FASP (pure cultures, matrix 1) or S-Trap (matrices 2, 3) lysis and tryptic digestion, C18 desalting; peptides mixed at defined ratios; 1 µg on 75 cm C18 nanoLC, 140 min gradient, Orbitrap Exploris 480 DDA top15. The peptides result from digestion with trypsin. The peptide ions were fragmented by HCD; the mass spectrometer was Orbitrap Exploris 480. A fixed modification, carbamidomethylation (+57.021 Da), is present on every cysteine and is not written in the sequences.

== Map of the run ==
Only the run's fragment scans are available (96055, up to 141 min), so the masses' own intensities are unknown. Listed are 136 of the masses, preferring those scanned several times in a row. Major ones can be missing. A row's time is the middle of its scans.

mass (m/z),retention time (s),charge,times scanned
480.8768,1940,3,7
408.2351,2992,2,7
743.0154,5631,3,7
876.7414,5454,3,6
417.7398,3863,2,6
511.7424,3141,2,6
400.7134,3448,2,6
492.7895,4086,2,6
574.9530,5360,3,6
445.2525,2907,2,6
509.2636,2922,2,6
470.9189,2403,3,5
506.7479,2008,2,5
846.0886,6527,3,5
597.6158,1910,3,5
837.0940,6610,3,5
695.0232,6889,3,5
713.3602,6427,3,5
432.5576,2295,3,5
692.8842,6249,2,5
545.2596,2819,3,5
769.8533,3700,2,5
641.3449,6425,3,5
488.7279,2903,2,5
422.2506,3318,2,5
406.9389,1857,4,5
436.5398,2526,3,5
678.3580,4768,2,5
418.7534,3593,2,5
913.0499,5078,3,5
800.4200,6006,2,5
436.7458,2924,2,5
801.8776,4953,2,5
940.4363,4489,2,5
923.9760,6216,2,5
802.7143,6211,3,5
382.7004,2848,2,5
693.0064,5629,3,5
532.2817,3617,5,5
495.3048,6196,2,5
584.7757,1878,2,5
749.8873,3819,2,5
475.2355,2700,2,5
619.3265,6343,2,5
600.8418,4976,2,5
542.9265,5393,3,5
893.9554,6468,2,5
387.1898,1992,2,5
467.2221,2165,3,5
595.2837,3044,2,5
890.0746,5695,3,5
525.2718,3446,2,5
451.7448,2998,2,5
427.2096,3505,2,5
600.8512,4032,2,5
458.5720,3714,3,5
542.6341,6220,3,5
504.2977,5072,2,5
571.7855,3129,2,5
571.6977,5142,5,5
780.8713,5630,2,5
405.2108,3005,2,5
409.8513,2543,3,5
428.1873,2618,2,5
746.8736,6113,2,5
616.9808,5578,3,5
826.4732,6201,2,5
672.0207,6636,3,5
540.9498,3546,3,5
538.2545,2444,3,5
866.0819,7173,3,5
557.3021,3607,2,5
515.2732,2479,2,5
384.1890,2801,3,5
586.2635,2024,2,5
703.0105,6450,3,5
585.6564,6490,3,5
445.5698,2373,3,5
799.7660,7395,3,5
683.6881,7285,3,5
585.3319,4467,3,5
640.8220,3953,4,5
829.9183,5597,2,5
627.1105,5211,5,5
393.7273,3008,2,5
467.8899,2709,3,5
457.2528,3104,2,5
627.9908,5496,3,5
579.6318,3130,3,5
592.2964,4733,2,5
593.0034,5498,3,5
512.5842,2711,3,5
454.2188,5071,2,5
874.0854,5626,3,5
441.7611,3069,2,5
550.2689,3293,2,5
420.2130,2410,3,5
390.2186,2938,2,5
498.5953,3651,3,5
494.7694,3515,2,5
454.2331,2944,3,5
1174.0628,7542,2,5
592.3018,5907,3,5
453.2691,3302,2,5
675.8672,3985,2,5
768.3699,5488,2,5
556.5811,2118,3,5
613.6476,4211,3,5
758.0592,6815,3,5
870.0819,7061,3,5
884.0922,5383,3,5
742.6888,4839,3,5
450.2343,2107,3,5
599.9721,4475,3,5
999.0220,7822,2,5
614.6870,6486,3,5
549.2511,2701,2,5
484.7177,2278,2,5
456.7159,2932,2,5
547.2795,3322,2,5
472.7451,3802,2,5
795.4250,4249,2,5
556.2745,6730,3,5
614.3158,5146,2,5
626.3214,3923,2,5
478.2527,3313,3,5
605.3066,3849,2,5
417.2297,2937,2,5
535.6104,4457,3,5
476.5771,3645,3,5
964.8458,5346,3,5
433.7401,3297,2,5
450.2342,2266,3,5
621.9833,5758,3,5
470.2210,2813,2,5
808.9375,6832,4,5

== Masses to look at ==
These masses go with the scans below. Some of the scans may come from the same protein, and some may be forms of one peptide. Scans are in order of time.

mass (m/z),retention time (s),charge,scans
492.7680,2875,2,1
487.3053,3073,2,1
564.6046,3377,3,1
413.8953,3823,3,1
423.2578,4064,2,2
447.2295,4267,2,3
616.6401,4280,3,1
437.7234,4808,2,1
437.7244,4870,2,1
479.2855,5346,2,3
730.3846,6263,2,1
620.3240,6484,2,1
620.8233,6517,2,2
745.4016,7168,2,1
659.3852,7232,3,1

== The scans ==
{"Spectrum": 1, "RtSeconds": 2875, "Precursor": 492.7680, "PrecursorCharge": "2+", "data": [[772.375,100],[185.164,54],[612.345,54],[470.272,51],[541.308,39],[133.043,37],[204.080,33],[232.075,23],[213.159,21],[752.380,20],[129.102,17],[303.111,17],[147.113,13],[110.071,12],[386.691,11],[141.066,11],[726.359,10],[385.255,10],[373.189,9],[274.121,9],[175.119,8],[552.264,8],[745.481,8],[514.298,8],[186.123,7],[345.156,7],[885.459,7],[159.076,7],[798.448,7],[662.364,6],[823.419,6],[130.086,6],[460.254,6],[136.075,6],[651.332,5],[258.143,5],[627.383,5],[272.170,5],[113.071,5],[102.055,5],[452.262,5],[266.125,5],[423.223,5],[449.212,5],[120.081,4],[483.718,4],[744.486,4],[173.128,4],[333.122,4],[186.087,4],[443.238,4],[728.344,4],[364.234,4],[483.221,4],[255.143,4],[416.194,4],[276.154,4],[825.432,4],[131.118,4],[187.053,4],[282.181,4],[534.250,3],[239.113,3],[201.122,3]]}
Ion assignments: 772.375 = y7 | 185.164 = a2 | 612.345 = y6 | 470.272 = y4 | 541.308 = y5 | 133.043 = C(cam) immonium | 213.159 = b2 | 303.111 = int(CAA) | 386.691 = y7 2+ | 373.189 = b3 | 274.121 = int(LC) | 175.119 = y1 | 345.156 = int(LCA) | 885.459 = y8 | 272.170 = y2 | 452.262 = y4-H2O | 255.143 = y2-NH3 | 416.194 = int(LCAA)
Top hit: VLCAAPTPR
Estimated confidence: confident
Alternative assignments: none
Apparently also in the isolation window: CATVEFEK, charge 2, m/z 492.23; its peaks: 147.113 = y1 | 232.075 = b2 | 276.154 = y2 | 333.122 = b3 | 423.223 = y3 | 552.264 = y4 | 651.332 = y5 | 752.380 = y6 | 823.419 = y7

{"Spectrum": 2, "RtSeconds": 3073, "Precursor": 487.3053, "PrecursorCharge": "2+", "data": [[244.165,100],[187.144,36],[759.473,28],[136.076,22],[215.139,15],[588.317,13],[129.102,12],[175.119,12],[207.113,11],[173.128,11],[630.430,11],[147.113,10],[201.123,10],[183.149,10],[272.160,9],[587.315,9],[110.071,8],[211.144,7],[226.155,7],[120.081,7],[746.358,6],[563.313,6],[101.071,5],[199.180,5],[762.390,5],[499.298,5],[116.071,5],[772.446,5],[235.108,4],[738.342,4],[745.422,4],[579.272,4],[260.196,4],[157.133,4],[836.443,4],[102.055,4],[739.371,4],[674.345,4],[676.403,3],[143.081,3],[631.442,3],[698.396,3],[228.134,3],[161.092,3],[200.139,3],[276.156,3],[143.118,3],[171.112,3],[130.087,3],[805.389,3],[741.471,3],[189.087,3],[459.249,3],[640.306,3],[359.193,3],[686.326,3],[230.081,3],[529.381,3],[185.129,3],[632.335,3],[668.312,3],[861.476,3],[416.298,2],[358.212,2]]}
Ion assignments: 187.144 = a2 | 759.473 = y6 | 215.139 = b2 | 129.102 = y1-H2O | 630.430 = y5 | 147.113 = y1 | 102.055 = E immonium | 130.087 = y1-NH3 | 529.381 = y4 | 416.298 = y3
Top hit: TLETILRK
Estimated confidence: confident
Alternative assignments: none

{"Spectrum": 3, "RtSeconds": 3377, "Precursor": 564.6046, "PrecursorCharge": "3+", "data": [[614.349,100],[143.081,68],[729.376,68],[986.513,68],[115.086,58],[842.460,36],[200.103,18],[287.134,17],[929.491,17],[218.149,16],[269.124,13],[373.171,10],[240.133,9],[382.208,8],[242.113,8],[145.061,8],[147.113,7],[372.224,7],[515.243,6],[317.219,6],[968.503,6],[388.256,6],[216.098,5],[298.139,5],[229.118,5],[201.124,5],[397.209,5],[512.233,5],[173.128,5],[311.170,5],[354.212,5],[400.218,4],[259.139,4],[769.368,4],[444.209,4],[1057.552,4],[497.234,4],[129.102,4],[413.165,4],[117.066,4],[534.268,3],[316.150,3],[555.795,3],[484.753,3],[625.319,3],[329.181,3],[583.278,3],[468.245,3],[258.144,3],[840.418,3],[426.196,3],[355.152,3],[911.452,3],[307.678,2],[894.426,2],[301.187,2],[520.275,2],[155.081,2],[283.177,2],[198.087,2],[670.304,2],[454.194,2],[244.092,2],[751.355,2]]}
Ion assignments: 147.113 = y1 | 216.098 = a2 | 129.102 = y1-H2O | 894.426 = y9 | 244.092 = b2
Top hit: NEDRSPVSAADFAANK
Estimated confidence: possible
Alternative assignments: none
Apparently also in the isolation window: AAGSLDPEAVAK, charge 2, m/z 564.80; its peaks: 143.081 = b2 | 200.103 = b3 | 218.149 = y2 | 287.134 = b4 | 317.219 = y3 | 388.256 = y4 | 400.218 = b5 | 515.243 = b6 | 614.349 = y6 | 729.376 = y7 | 842.460 = y8 | 911.452 = b10 | 929.491 = y9 | 986.513 = y10 | 1057.552 = y11

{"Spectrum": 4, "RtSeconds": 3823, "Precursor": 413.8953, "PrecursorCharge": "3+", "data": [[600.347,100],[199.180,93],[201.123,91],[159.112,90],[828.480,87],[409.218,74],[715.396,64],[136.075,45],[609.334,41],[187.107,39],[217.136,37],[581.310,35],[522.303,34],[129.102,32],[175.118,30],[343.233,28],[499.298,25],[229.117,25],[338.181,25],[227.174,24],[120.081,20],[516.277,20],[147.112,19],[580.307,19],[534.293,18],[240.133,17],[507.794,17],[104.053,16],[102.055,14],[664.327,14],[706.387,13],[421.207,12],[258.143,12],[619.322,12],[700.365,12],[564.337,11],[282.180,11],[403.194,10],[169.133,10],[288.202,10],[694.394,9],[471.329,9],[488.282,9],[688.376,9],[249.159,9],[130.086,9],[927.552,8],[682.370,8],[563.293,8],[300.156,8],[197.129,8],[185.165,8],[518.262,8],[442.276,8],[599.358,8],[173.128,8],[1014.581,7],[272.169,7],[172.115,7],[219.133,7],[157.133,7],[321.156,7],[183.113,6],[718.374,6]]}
Ion assignments: 409.218 = y3 | 136.075 = Y immonium | 609.334 = y5 | 522.303 = y4 | 175.118 = y1 | 338.181 = y2 | 516.277 = b4-H2O | 534.293 = b4 | 240.133 = b2-H2O | 102.055 = a1 | 706.387 = y6 | 421.207 = b3 | 258.143 = b2 | 700.365 = b6-H2O | 403.194 = b3-H2O | 688.376 = y6-H2O | 321.156 = y2-NH3 | 718.374 = b6
Top hit: EKYIPSLAYR
Estimated confidence: confident
Alternative assignments: none
Apparently also in the isolation window: LLSVIDEKPVK, charge 3, m/z 414.25; its peaks: 147.112 = y1 | 227.174 = b2 | 343.233 = y3 | 471.329 = y4 | 715.396 = y6 | 828.480 = y7 | 927.552 = y8 | 1014.581 = y9

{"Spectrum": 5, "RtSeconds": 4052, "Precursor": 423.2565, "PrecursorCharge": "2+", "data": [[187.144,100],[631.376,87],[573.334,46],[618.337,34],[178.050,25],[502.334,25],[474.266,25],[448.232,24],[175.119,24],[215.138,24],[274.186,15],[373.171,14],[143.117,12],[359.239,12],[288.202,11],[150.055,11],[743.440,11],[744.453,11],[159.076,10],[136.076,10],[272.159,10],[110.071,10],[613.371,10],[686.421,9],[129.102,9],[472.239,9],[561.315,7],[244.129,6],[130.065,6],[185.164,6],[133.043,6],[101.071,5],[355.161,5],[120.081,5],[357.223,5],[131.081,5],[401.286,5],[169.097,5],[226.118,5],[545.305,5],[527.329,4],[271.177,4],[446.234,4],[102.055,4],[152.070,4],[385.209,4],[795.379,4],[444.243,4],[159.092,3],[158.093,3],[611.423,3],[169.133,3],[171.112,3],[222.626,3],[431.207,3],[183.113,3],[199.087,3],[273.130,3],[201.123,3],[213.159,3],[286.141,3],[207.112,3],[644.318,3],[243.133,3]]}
Against scan 2, this peptide measures about 128.10 Da lighter. The peaks in common include scan 2's b2. Moved by the same mass: that scan's y3 to 288.202 (y2 here), y4 to 401.286 (y3 here), y5 to 502.334 (y4 here), y6 to 631.376 (y5 here).
Ion assignments: 187.144 = a2 | 631.376 = y5 | 502.334 = y4 | 175.119 = y1 | 215.138 = b2 | 288.202 = y2 | 744.453 = y6 | 613.371 = y5-H2O | 401.286 = y3 | 271.177 = y2-NH3 | 102.055 = E immonium | 158.093 = y1-NH3 | 243.133 = int(LE)
Top hit: TLETILR
Estimated confidence: confident
Alternative assignments: none
Apparently also in the isolation window: TGIVDLAR, charge 2, m/z 422.75; its peaks: 159.076 = b2 | 272.159 = b3 | 359.239 = y3 | 474.266 = y4 | 573.334 = y5 | 686.421 = y6 | 743.440 = y7

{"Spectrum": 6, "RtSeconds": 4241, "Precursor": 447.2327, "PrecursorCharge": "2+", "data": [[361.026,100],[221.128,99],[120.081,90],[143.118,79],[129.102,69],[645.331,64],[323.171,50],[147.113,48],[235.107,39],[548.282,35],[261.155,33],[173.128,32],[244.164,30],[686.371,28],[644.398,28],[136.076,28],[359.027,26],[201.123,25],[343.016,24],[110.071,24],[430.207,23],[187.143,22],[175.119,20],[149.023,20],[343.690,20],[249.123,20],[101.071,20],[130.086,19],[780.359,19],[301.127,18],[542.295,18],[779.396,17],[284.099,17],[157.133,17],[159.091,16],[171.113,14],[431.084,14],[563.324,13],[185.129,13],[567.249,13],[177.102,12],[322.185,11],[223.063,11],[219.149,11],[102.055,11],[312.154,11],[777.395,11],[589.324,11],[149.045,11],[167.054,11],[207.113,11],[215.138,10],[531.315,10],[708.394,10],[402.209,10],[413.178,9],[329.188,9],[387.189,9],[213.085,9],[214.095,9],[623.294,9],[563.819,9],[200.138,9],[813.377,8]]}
Ion assignments: 221.128 = a2 | 120.081 = F immonium | 645.331 = y5 | 323.171 = y5 2+ | 548.282 = y4 | 175.119 = y1 | 249.123 = b2 | 322.185 = y2 | 102.055 = E immonium
Top hit: TFPPEFR
Estimated confidence: possible
Alternative assignments: none

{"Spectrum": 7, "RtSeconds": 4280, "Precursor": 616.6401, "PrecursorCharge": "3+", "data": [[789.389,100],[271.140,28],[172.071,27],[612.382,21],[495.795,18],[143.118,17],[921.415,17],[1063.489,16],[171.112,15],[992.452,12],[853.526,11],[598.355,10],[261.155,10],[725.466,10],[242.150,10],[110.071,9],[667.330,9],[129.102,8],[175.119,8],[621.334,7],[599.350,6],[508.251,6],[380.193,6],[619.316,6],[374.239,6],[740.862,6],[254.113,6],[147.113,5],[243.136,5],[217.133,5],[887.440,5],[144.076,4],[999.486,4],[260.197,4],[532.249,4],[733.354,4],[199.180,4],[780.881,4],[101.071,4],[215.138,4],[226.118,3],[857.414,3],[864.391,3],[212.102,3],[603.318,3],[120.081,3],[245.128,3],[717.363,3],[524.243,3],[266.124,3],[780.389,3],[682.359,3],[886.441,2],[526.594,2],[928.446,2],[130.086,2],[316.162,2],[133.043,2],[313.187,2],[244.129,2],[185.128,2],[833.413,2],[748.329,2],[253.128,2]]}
Ion assignments: 789.389 = y14 2+ | 271.140 = b3 | 172.071 = b2 | 667.330 = y12 2+ | 175.119 = y1 | 740.862 = y13 2+ | 254.113 = b3-NH3 | 144.076 = a2 | 780.881 = y14-NH3 2+ | 120.081 = F immonium | 780.389 = y14-H2O 2+ | 526.594 = y14 3+ | 748.329 = y6 | 253.128 = b3-H2O
Top hit: NGVPFTVSAARPEEMSR
Estimated confidence: probable
Alternative assignments: none
Apparently also in the isolation window: AVAAGMNPM[Oxidation]DLK, charge 2, m/z 617.30; its peaks: 147.113 = y1 | 171.112 = b2 | 242.150 = b3 | 260.197 = y2 | 313.187 = b4 | 733.354 = y6 | 864.391 = y7 | 921.415 = y8 | 992.452 = y9 | 1063.489 = y10

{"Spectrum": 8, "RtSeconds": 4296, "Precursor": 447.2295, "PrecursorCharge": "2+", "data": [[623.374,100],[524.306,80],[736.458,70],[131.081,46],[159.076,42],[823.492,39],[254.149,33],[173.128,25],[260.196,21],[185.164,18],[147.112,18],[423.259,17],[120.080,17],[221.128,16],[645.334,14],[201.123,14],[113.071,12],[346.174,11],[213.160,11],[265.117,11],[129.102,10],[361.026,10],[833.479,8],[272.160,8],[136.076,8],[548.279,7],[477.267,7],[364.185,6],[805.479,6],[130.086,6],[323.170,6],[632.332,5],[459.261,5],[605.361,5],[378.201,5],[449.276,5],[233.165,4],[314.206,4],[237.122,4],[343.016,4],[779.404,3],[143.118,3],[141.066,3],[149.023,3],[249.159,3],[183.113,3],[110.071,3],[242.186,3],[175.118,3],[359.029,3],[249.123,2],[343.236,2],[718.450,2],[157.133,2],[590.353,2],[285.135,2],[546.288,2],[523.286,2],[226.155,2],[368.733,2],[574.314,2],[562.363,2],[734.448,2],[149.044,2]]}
Ion assignments: no assignments
Top hit: unassigned
A peptide near this m/z would explain some peaks: ASLVTYLK, charge 2, m/z 447.77; its peaks: 147.112 = y1 | 159.076 = b2 | 260.196 = y2 | 272.160 = b3 | 423.259 = y3 | 524.306 = y4 | 623.374 = y5 | 736.458 = y6 | 823.492 = y7

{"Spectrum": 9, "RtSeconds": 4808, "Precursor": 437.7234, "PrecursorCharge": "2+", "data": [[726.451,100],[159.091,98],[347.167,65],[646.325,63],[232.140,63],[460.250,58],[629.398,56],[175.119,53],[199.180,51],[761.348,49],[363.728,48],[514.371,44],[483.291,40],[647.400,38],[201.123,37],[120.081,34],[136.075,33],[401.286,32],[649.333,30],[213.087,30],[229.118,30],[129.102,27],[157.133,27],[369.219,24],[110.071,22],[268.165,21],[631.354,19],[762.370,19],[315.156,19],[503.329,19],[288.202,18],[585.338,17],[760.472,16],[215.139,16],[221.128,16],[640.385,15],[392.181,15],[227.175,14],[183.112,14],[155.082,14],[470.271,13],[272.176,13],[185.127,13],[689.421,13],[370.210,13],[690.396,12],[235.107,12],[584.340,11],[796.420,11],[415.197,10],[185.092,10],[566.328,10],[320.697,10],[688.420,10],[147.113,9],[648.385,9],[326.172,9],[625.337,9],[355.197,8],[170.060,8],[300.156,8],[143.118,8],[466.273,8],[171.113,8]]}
Ion assignments: 159.091 = W immonium | 646.325 = y5 | 232.140 = y2 | 460.250 = y4 | 175.119 = y1 | 201.123 = a2 | 229.118 = b2 | 315.156 = y5-NH3 2+ | 415.197 = b3
Top hit: LDWVEGR
Estimated confidence: probable
Alternative assignments: none
Apparently also in the isolation window: KSPGITPDILLR, charge 3, m/z 437.26; its peaks: 288.202 = y2 | 370.210 = b4 | 401.286 = y3 | 483.291 = b5 | 514.371 = y4 | 584.340 = b6 | 629.398 = y5 | 726.451 = y6 | 796.420 = b8

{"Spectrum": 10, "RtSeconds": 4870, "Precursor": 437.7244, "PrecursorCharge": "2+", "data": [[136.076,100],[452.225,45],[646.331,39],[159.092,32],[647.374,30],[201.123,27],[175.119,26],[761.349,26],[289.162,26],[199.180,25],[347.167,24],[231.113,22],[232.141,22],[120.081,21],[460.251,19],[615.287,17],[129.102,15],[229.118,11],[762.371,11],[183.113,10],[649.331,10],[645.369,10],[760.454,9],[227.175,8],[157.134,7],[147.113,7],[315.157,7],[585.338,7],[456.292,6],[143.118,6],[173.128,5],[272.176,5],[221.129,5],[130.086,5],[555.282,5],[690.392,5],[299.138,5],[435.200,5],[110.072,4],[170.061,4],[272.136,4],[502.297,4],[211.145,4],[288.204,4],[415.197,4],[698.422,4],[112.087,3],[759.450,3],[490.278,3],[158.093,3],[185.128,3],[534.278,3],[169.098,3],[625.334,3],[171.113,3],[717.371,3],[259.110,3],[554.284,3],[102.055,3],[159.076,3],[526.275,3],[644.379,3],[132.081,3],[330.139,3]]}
Same precursor as scan 9. Recurring here: scan 9's b2, b3, y1, y2, y4 and y5.
Ion assignments: 646.331 = y5 | 159.092 = W immonium | 201.123 = a2 | 175.119 = y1 | 232.141 = y2 | 460.251 = y4 | 229.118 = b2 | 315.157 = y5-NH3 2+ | 415.197 = b3 | 112.087 = R-NH3 immonium | 158.093 = y1-NH3 | 102.055 = E immonium
Top hit: LDWVEGR
Estimated confidence: probable
Alternative assignments: none

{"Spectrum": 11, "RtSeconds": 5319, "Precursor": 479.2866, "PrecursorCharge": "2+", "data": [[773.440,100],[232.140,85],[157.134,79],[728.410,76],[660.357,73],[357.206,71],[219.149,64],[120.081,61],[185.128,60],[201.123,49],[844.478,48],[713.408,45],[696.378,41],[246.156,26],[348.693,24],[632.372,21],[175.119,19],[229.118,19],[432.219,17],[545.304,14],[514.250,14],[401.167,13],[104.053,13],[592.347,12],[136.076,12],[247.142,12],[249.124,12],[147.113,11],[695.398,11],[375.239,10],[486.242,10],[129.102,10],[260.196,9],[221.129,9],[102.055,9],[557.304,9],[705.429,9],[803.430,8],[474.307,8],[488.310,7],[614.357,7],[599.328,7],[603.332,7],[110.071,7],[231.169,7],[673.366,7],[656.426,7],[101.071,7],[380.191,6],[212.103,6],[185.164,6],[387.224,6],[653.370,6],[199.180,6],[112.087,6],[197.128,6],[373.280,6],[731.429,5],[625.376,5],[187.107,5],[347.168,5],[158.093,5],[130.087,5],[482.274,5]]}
Ion assignments: 773.440 = y7 | 157.134 = a2 | 660.357 = y6 | 185.128 = b2 | 844.478 = y8 | 401.167 = int(IGDD) | 147.113 = y1 | 129.102 = y1-H2O | 260.196 = y2 | 488.310 = y4 | 603.332 = y5 | 387.224 = y7 2+ | 373.280 = y3 | 130.087 = y1-NH3
Top hit: LAIGDDLLK
Estimated confidence: confident
Alternative assignments: none

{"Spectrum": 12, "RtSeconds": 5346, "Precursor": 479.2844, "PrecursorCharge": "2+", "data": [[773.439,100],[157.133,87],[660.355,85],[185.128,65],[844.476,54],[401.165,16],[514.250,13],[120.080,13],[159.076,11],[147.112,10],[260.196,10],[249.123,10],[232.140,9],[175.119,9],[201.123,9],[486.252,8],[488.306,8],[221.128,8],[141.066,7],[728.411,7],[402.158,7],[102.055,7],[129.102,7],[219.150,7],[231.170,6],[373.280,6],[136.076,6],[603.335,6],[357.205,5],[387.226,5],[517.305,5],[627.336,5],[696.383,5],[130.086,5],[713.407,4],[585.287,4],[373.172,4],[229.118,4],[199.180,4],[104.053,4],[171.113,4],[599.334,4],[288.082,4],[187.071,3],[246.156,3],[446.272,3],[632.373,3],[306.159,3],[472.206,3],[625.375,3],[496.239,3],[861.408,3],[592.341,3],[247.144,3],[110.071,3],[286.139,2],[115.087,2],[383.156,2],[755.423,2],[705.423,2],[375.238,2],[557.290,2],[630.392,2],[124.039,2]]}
The same precursor as scan 11 and at about the same time. Shared peaks include scan 11's y2, y3, y4, y5, y6, y7, y7 2+ and y8.
Ion assignments: 773.439 = y7 | 157.133 = a2 | 660.355 = y6 | 185.128 = b2 | 844.476 = y8 | 401.165 = int(IGDD) | 147.112 = y1 | 260.196 = y2 | 201.123 = int(DL-CO) | 488.306 = y4 | 129.102 = y1-H2O | 373.280 = y3 | 603.335 = y5 | 387.226 = y7 2+ | 130.086 = y1-NH3 | 585.287 = b6 | 229.118 = int(DL) | 171.113 = int(IG) | 288.082 = int(GDD) | 286.139 = int(IGD) | 755.423 = y7-H2O | 557.290 = a6
Top hit: LAIGDDLLK
Estimated confidence: confident
Alternative assignments: none

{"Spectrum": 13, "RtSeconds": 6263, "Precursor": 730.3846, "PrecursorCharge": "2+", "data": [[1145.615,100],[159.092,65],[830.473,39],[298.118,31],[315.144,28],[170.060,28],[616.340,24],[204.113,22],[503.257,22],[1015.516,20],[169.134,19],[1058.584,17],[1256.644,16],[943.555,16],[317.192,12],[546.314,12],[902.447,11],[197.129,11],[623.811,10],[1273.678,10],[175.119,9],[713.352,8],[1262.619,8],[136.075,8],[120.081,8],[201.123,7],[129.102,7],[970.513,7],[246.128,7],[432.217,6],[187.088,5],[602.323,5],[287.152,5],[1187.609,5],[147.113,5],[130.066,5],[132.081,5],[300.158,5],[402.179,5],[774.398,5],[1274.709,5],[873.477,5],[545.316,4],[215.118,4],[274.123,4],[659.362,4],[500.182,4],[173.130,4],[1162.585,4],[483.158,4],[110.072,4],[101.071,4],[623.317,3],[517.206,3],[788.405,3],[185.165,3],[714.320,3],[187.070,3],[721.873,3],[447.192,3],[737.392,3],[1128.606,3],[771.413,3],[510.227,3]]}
Ion assignments: 1145.615 = y11 | 159.092 = W immonium | 830.473 = y8 | 298.118 = b2-NH3 | 315.144 = b2 | 616.340 = y6 | 503.257 = y5 | 1058.584 = y10 | 1256.644 = y12-NH3 | 943.555 = y9 | 317.192 = y3 | 1273.678 = y12 | 175.119 = y1 | 432.217 = y4 | 287.152 = a2 | 300.158 = y6-NH3 2+ | 402.179 = b3 | 500.182 = b4-NH3 | 101.071 = Q immonium | 517.206 = b4 | 187.070 = int(AD) | 721.873 = parent-NH3 2+
Top hit: WQSDLTLIADAAR
Estimated confidence: confident
Alternative assignments: none

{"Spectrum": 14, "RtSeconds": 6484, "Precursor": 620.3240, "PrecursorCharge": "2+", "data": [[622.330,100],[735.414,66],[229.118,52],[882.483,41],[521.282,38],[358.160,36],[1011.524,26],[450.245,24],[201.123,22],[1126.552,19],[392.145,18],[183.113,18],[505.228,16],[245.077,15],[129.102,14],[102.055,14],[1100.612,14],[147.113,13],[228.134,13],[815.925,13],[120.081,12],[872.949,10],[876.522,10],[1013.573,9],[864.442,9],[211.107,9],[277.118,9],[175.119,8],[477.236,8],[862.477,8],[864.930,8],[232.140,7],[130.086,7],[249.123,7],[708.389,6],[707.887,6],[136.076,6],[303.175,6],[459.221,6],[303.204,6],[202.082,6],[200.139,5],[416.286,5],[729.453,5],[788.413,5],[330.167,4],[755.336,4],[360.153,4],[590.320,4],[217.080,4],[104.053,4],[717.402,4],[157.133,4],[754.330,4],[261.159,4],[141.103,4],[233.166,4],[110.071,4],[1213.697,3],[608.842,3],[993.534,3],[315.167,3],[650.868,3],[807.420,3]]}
Ion assignments: 622.330 = y6 | 735.414 = y7 | 229.118 = b2 | 882.483 = y8 | 521.282 = y5 | 358.160 = b3 | 1011.524 = y9 | 450.245 = y4 | 201.123 = a2 | 1126.552 = y10 | 392.145 = int(DEF) | 505.228 = b4 | 245.077 = int(DE) | 102.055 = E immonium | 120.081 = F immonium | 211.107 = b2-H2O | 277.118 = int(EF) | 175.119 = y1 | 477.236 = a4 | 232.140 = y2 | 249.123 = int(EF-CO) | 303.175 = y3 | 330.167 = a3 | 217.080 = int(DE-CO) | 717.402 = y7-H2O | 261.159 = int(FL) | 233.166 = int(FL-CO)
Top hit: LDEFLTAFAGR
Estimated confidence: confident
Alternative assignments: none
Apparently also in the isolation window: INSENSLSHFEALLGVK, charge 3, m/z 619.99; its peaks: 147.113 = y1 | 228.134 = b2 | 303.204 = y3 | 315.167 = b3 | 416.286 = y4 | 729.453 = y7 | 876.522 = y8 | 1013.573 = y9 | 1100.612 = y10 | 1213.697 = y11

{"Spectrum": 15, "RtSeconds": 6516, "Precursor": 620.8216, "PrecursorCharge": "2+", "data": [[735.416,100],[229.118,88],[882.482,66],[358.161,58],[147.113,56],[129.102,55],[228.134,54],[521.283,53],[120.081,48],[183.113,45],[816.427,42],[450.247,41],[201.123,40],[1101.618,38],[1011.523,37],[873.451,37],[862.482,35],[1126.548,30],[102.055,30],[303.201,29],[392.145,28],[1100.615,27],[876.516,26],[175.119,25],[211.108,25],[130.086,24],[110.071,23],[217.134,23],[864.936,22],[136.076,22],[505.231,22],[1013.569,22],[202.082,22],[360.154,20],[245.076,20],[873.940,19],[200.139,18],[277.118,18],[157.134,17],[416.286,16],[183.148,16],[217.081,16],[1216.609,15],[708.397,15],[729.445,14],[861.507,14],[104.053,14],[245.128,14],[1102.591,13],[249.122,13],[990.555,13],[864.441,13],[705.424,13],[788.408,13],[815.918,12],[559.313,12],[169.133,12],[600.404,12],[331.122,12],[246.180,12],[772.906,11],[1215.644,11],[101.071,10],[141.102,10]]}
Ion assignments: 735.416 = y7 | 229.118 = b2 | 882.482 = y8 | 358.161 = b3 | 521.283 = y5 | 120.081 = F immonium | 450.247 = y4 | 201.123 = a2 | 1011.523 = y9 | 1126.548 = y10 | 102.055 = E immonium | 392.145 = int(DEF) | 175.119 = y1 | 211.108 = b2-H2O | 505.231 = b4
Top hit: LDEFLTAFAGR with an M+1 precursor
Estimated confidence: confident
Alternative assignments: none

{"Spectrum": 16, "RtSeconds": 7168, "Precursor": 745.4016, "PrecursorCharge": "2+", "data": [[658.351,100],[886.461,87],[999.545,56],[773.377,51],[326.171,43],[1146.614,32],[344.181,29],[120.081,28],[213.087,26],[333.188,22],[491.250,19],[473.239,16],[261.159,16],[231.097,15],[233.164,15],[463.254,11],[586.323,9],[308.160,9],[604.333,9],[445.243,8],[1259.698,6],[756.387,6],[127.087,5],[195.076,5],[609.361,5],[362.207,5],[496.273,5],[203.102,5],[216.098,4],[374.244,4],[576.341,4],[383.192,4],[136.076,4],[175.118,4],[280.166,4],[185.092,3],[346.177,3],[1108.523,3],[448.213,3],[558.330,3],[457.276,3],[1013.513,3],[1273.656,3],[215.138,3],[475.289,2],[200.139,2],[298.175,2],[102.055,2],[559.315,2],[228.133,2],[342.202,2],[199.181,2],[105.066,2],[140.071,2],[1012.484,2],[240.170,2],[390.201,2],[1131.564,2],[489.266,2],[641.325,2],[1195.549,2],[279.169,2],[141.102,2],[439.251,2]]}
Ion assignments: 658.351 = y6 | 886.461 = y8 | 999.545 = y9 | 773.377 = y7 | 326.171 = b3-H2O | 1146.614 = y10 | 344.181 = b3 | 120.081 = F immonium | 213.087 = b2-H2O | 333.188 = y3 | 491.250 = b4 | 473.239 = b4-H2O | 261.159 = int(LF) | 231.097 = b2 | 233.164 = int(LF-CO) | 463.254 = a4 | 586.323 = b5-H2O | 604.333 = b5 | 1259.698 = y11 | 362.207 = int(TLF) | 203.102 = a2 | 374.244 = int(LFI) | 576.341 = a5 | 383.192 = int(PIDG) | 175.118 = y1 | 448.213 = y4 | 215.138 = int(TL) | 475.289 = int(TLFI) | 102.055 = a1 | 342.202 = int(IID) | 641.325 = y6-NH3 | 439.251 = int(IIDP)
Top hit: ETLFIIDPIDGTR
Estimated confidence: confident
Alternative assignments: none

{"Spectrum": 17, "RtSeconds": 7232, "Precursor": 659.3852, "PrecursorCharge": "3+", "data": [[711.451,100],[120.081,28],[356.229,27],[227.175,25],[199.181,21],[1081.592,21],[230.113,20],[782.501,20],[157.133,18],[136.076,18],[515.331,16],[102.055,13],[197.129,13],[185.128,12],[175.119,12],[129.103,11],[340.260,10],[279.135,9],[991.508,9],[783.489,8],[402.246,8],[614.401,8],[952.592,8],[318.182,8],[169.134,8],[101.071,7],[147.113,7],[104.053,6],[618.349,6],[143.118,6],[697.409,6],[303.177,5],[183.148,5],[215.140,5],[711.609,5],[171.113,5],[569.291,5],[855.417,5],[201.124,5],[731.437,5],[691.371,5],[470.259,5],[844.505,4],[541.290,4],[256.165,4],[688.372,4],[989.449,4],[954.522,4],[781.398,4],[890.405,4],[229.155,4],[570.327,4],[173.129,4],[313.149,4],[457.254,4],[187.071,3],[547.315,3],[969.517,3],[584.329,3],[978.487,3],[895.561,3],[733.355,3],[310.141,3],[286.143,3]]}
Ion assignments: 711.451 = y6 | 356.229 = y6 2+ | 227.175 = b2 | 199.181 = a2 | 1081.592 = b10 | 157.133 = int(LA-CO) | 515.331 = y4 | 102.055 = E immonium | 197.129 = int(PV) | 185.128 = int(LA) | 175.119 = y1 | 340.260 = b3 | 402.246 = y3 | 614.401 = y5 | 952.592 = y9 | 169.134 = int(PV-CO) | 101.071 = Q immonium | 143.118 = int(GL-CO) | 697.409 = b6 | 303.177 = y2 | 171.113 = int(GL) | 569.291 = int(PTEGLA) | 187.071 = int(EG) | 895.561 = y8
Top hit: LLILDEPTEGLAPVIVQR
Estimated confidence: confident
Alternative assignments: none

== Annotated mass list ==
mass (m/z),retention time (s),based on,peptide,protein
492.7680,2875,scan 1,VLCAAPTPR,Inositol monophosphate family protein (Q1MKV7)
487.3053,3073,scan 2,TLETILRK,Inositol monophosphate family protein (Q1MKV7)
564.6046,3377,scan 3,NEDRSPVSAADFAANK (uncertain),"Inositol monophosphate family protein (Q1MKV7), if the peptide is right"
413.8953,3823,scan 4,EKYIPSLAYR,Inositol monophosphate family protein (Q1MKV7)
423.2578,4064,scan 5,TLETILR,Inositol monophosphate family protein (Q1MKV7) (or a close relative)
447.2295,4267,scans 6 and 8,TFPPEFR (uncertain),"Inositol monophosphate family protein (Q1MKV7), if the peptide is right"
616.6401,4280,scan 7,NGVPFTVSAARPEEMSR,Inositol monophosphate family protein (Q1MKV7)
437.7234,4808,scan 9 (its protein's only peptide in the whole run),LDWVEGR,YcaO-like family protein (A0A2Z4YT02) (rests on one peptide)
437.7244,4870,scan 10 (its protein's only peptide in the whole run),LDWVEGR,YcaO-like family protein (A0A2Z4YT02) (rests on one peptide)
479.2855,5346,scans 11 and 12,LAIGDDLLK,Inositol monophosphate family protein (Q1MKV7)
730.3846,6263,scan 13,WQSDLTLIADAAR,Inositol monophosphate family protein (Q1MKV7)
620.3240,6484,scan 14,LDEFLTAFAGR,Inositol monophosphate family protein (Q1MKV7)
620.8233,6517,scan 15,LDEFLTAFAGR with an M+1 precursor,Inositol monophosphate family protein (Q1MKV7)
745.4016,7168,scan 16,ETLFIIDPIDGTR,Inositol monophosphate family protein (Q1MKV7)
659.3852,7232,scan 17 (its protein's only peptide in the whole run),LLILDEPTEGLAPVIVQR,ATP-binding component of ABC transporter (Q1M5Y4) (rests on one peptide)

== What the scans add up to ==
- Scans 1, 2, 4, 5, 7, 11, 12, 13, 14, 15 and 16: 9 peptides of Inositol monophosphate family protein (RL0900, Q1MKV7, Rhizobium johnstonii). These scans cover residues 9-21, 57-64, 86-98, 144-169, 182-191 and 247-266 of its 269 residues. 1 of the peptides could also come from a close relative. Scans 3 and 6 may belong here too.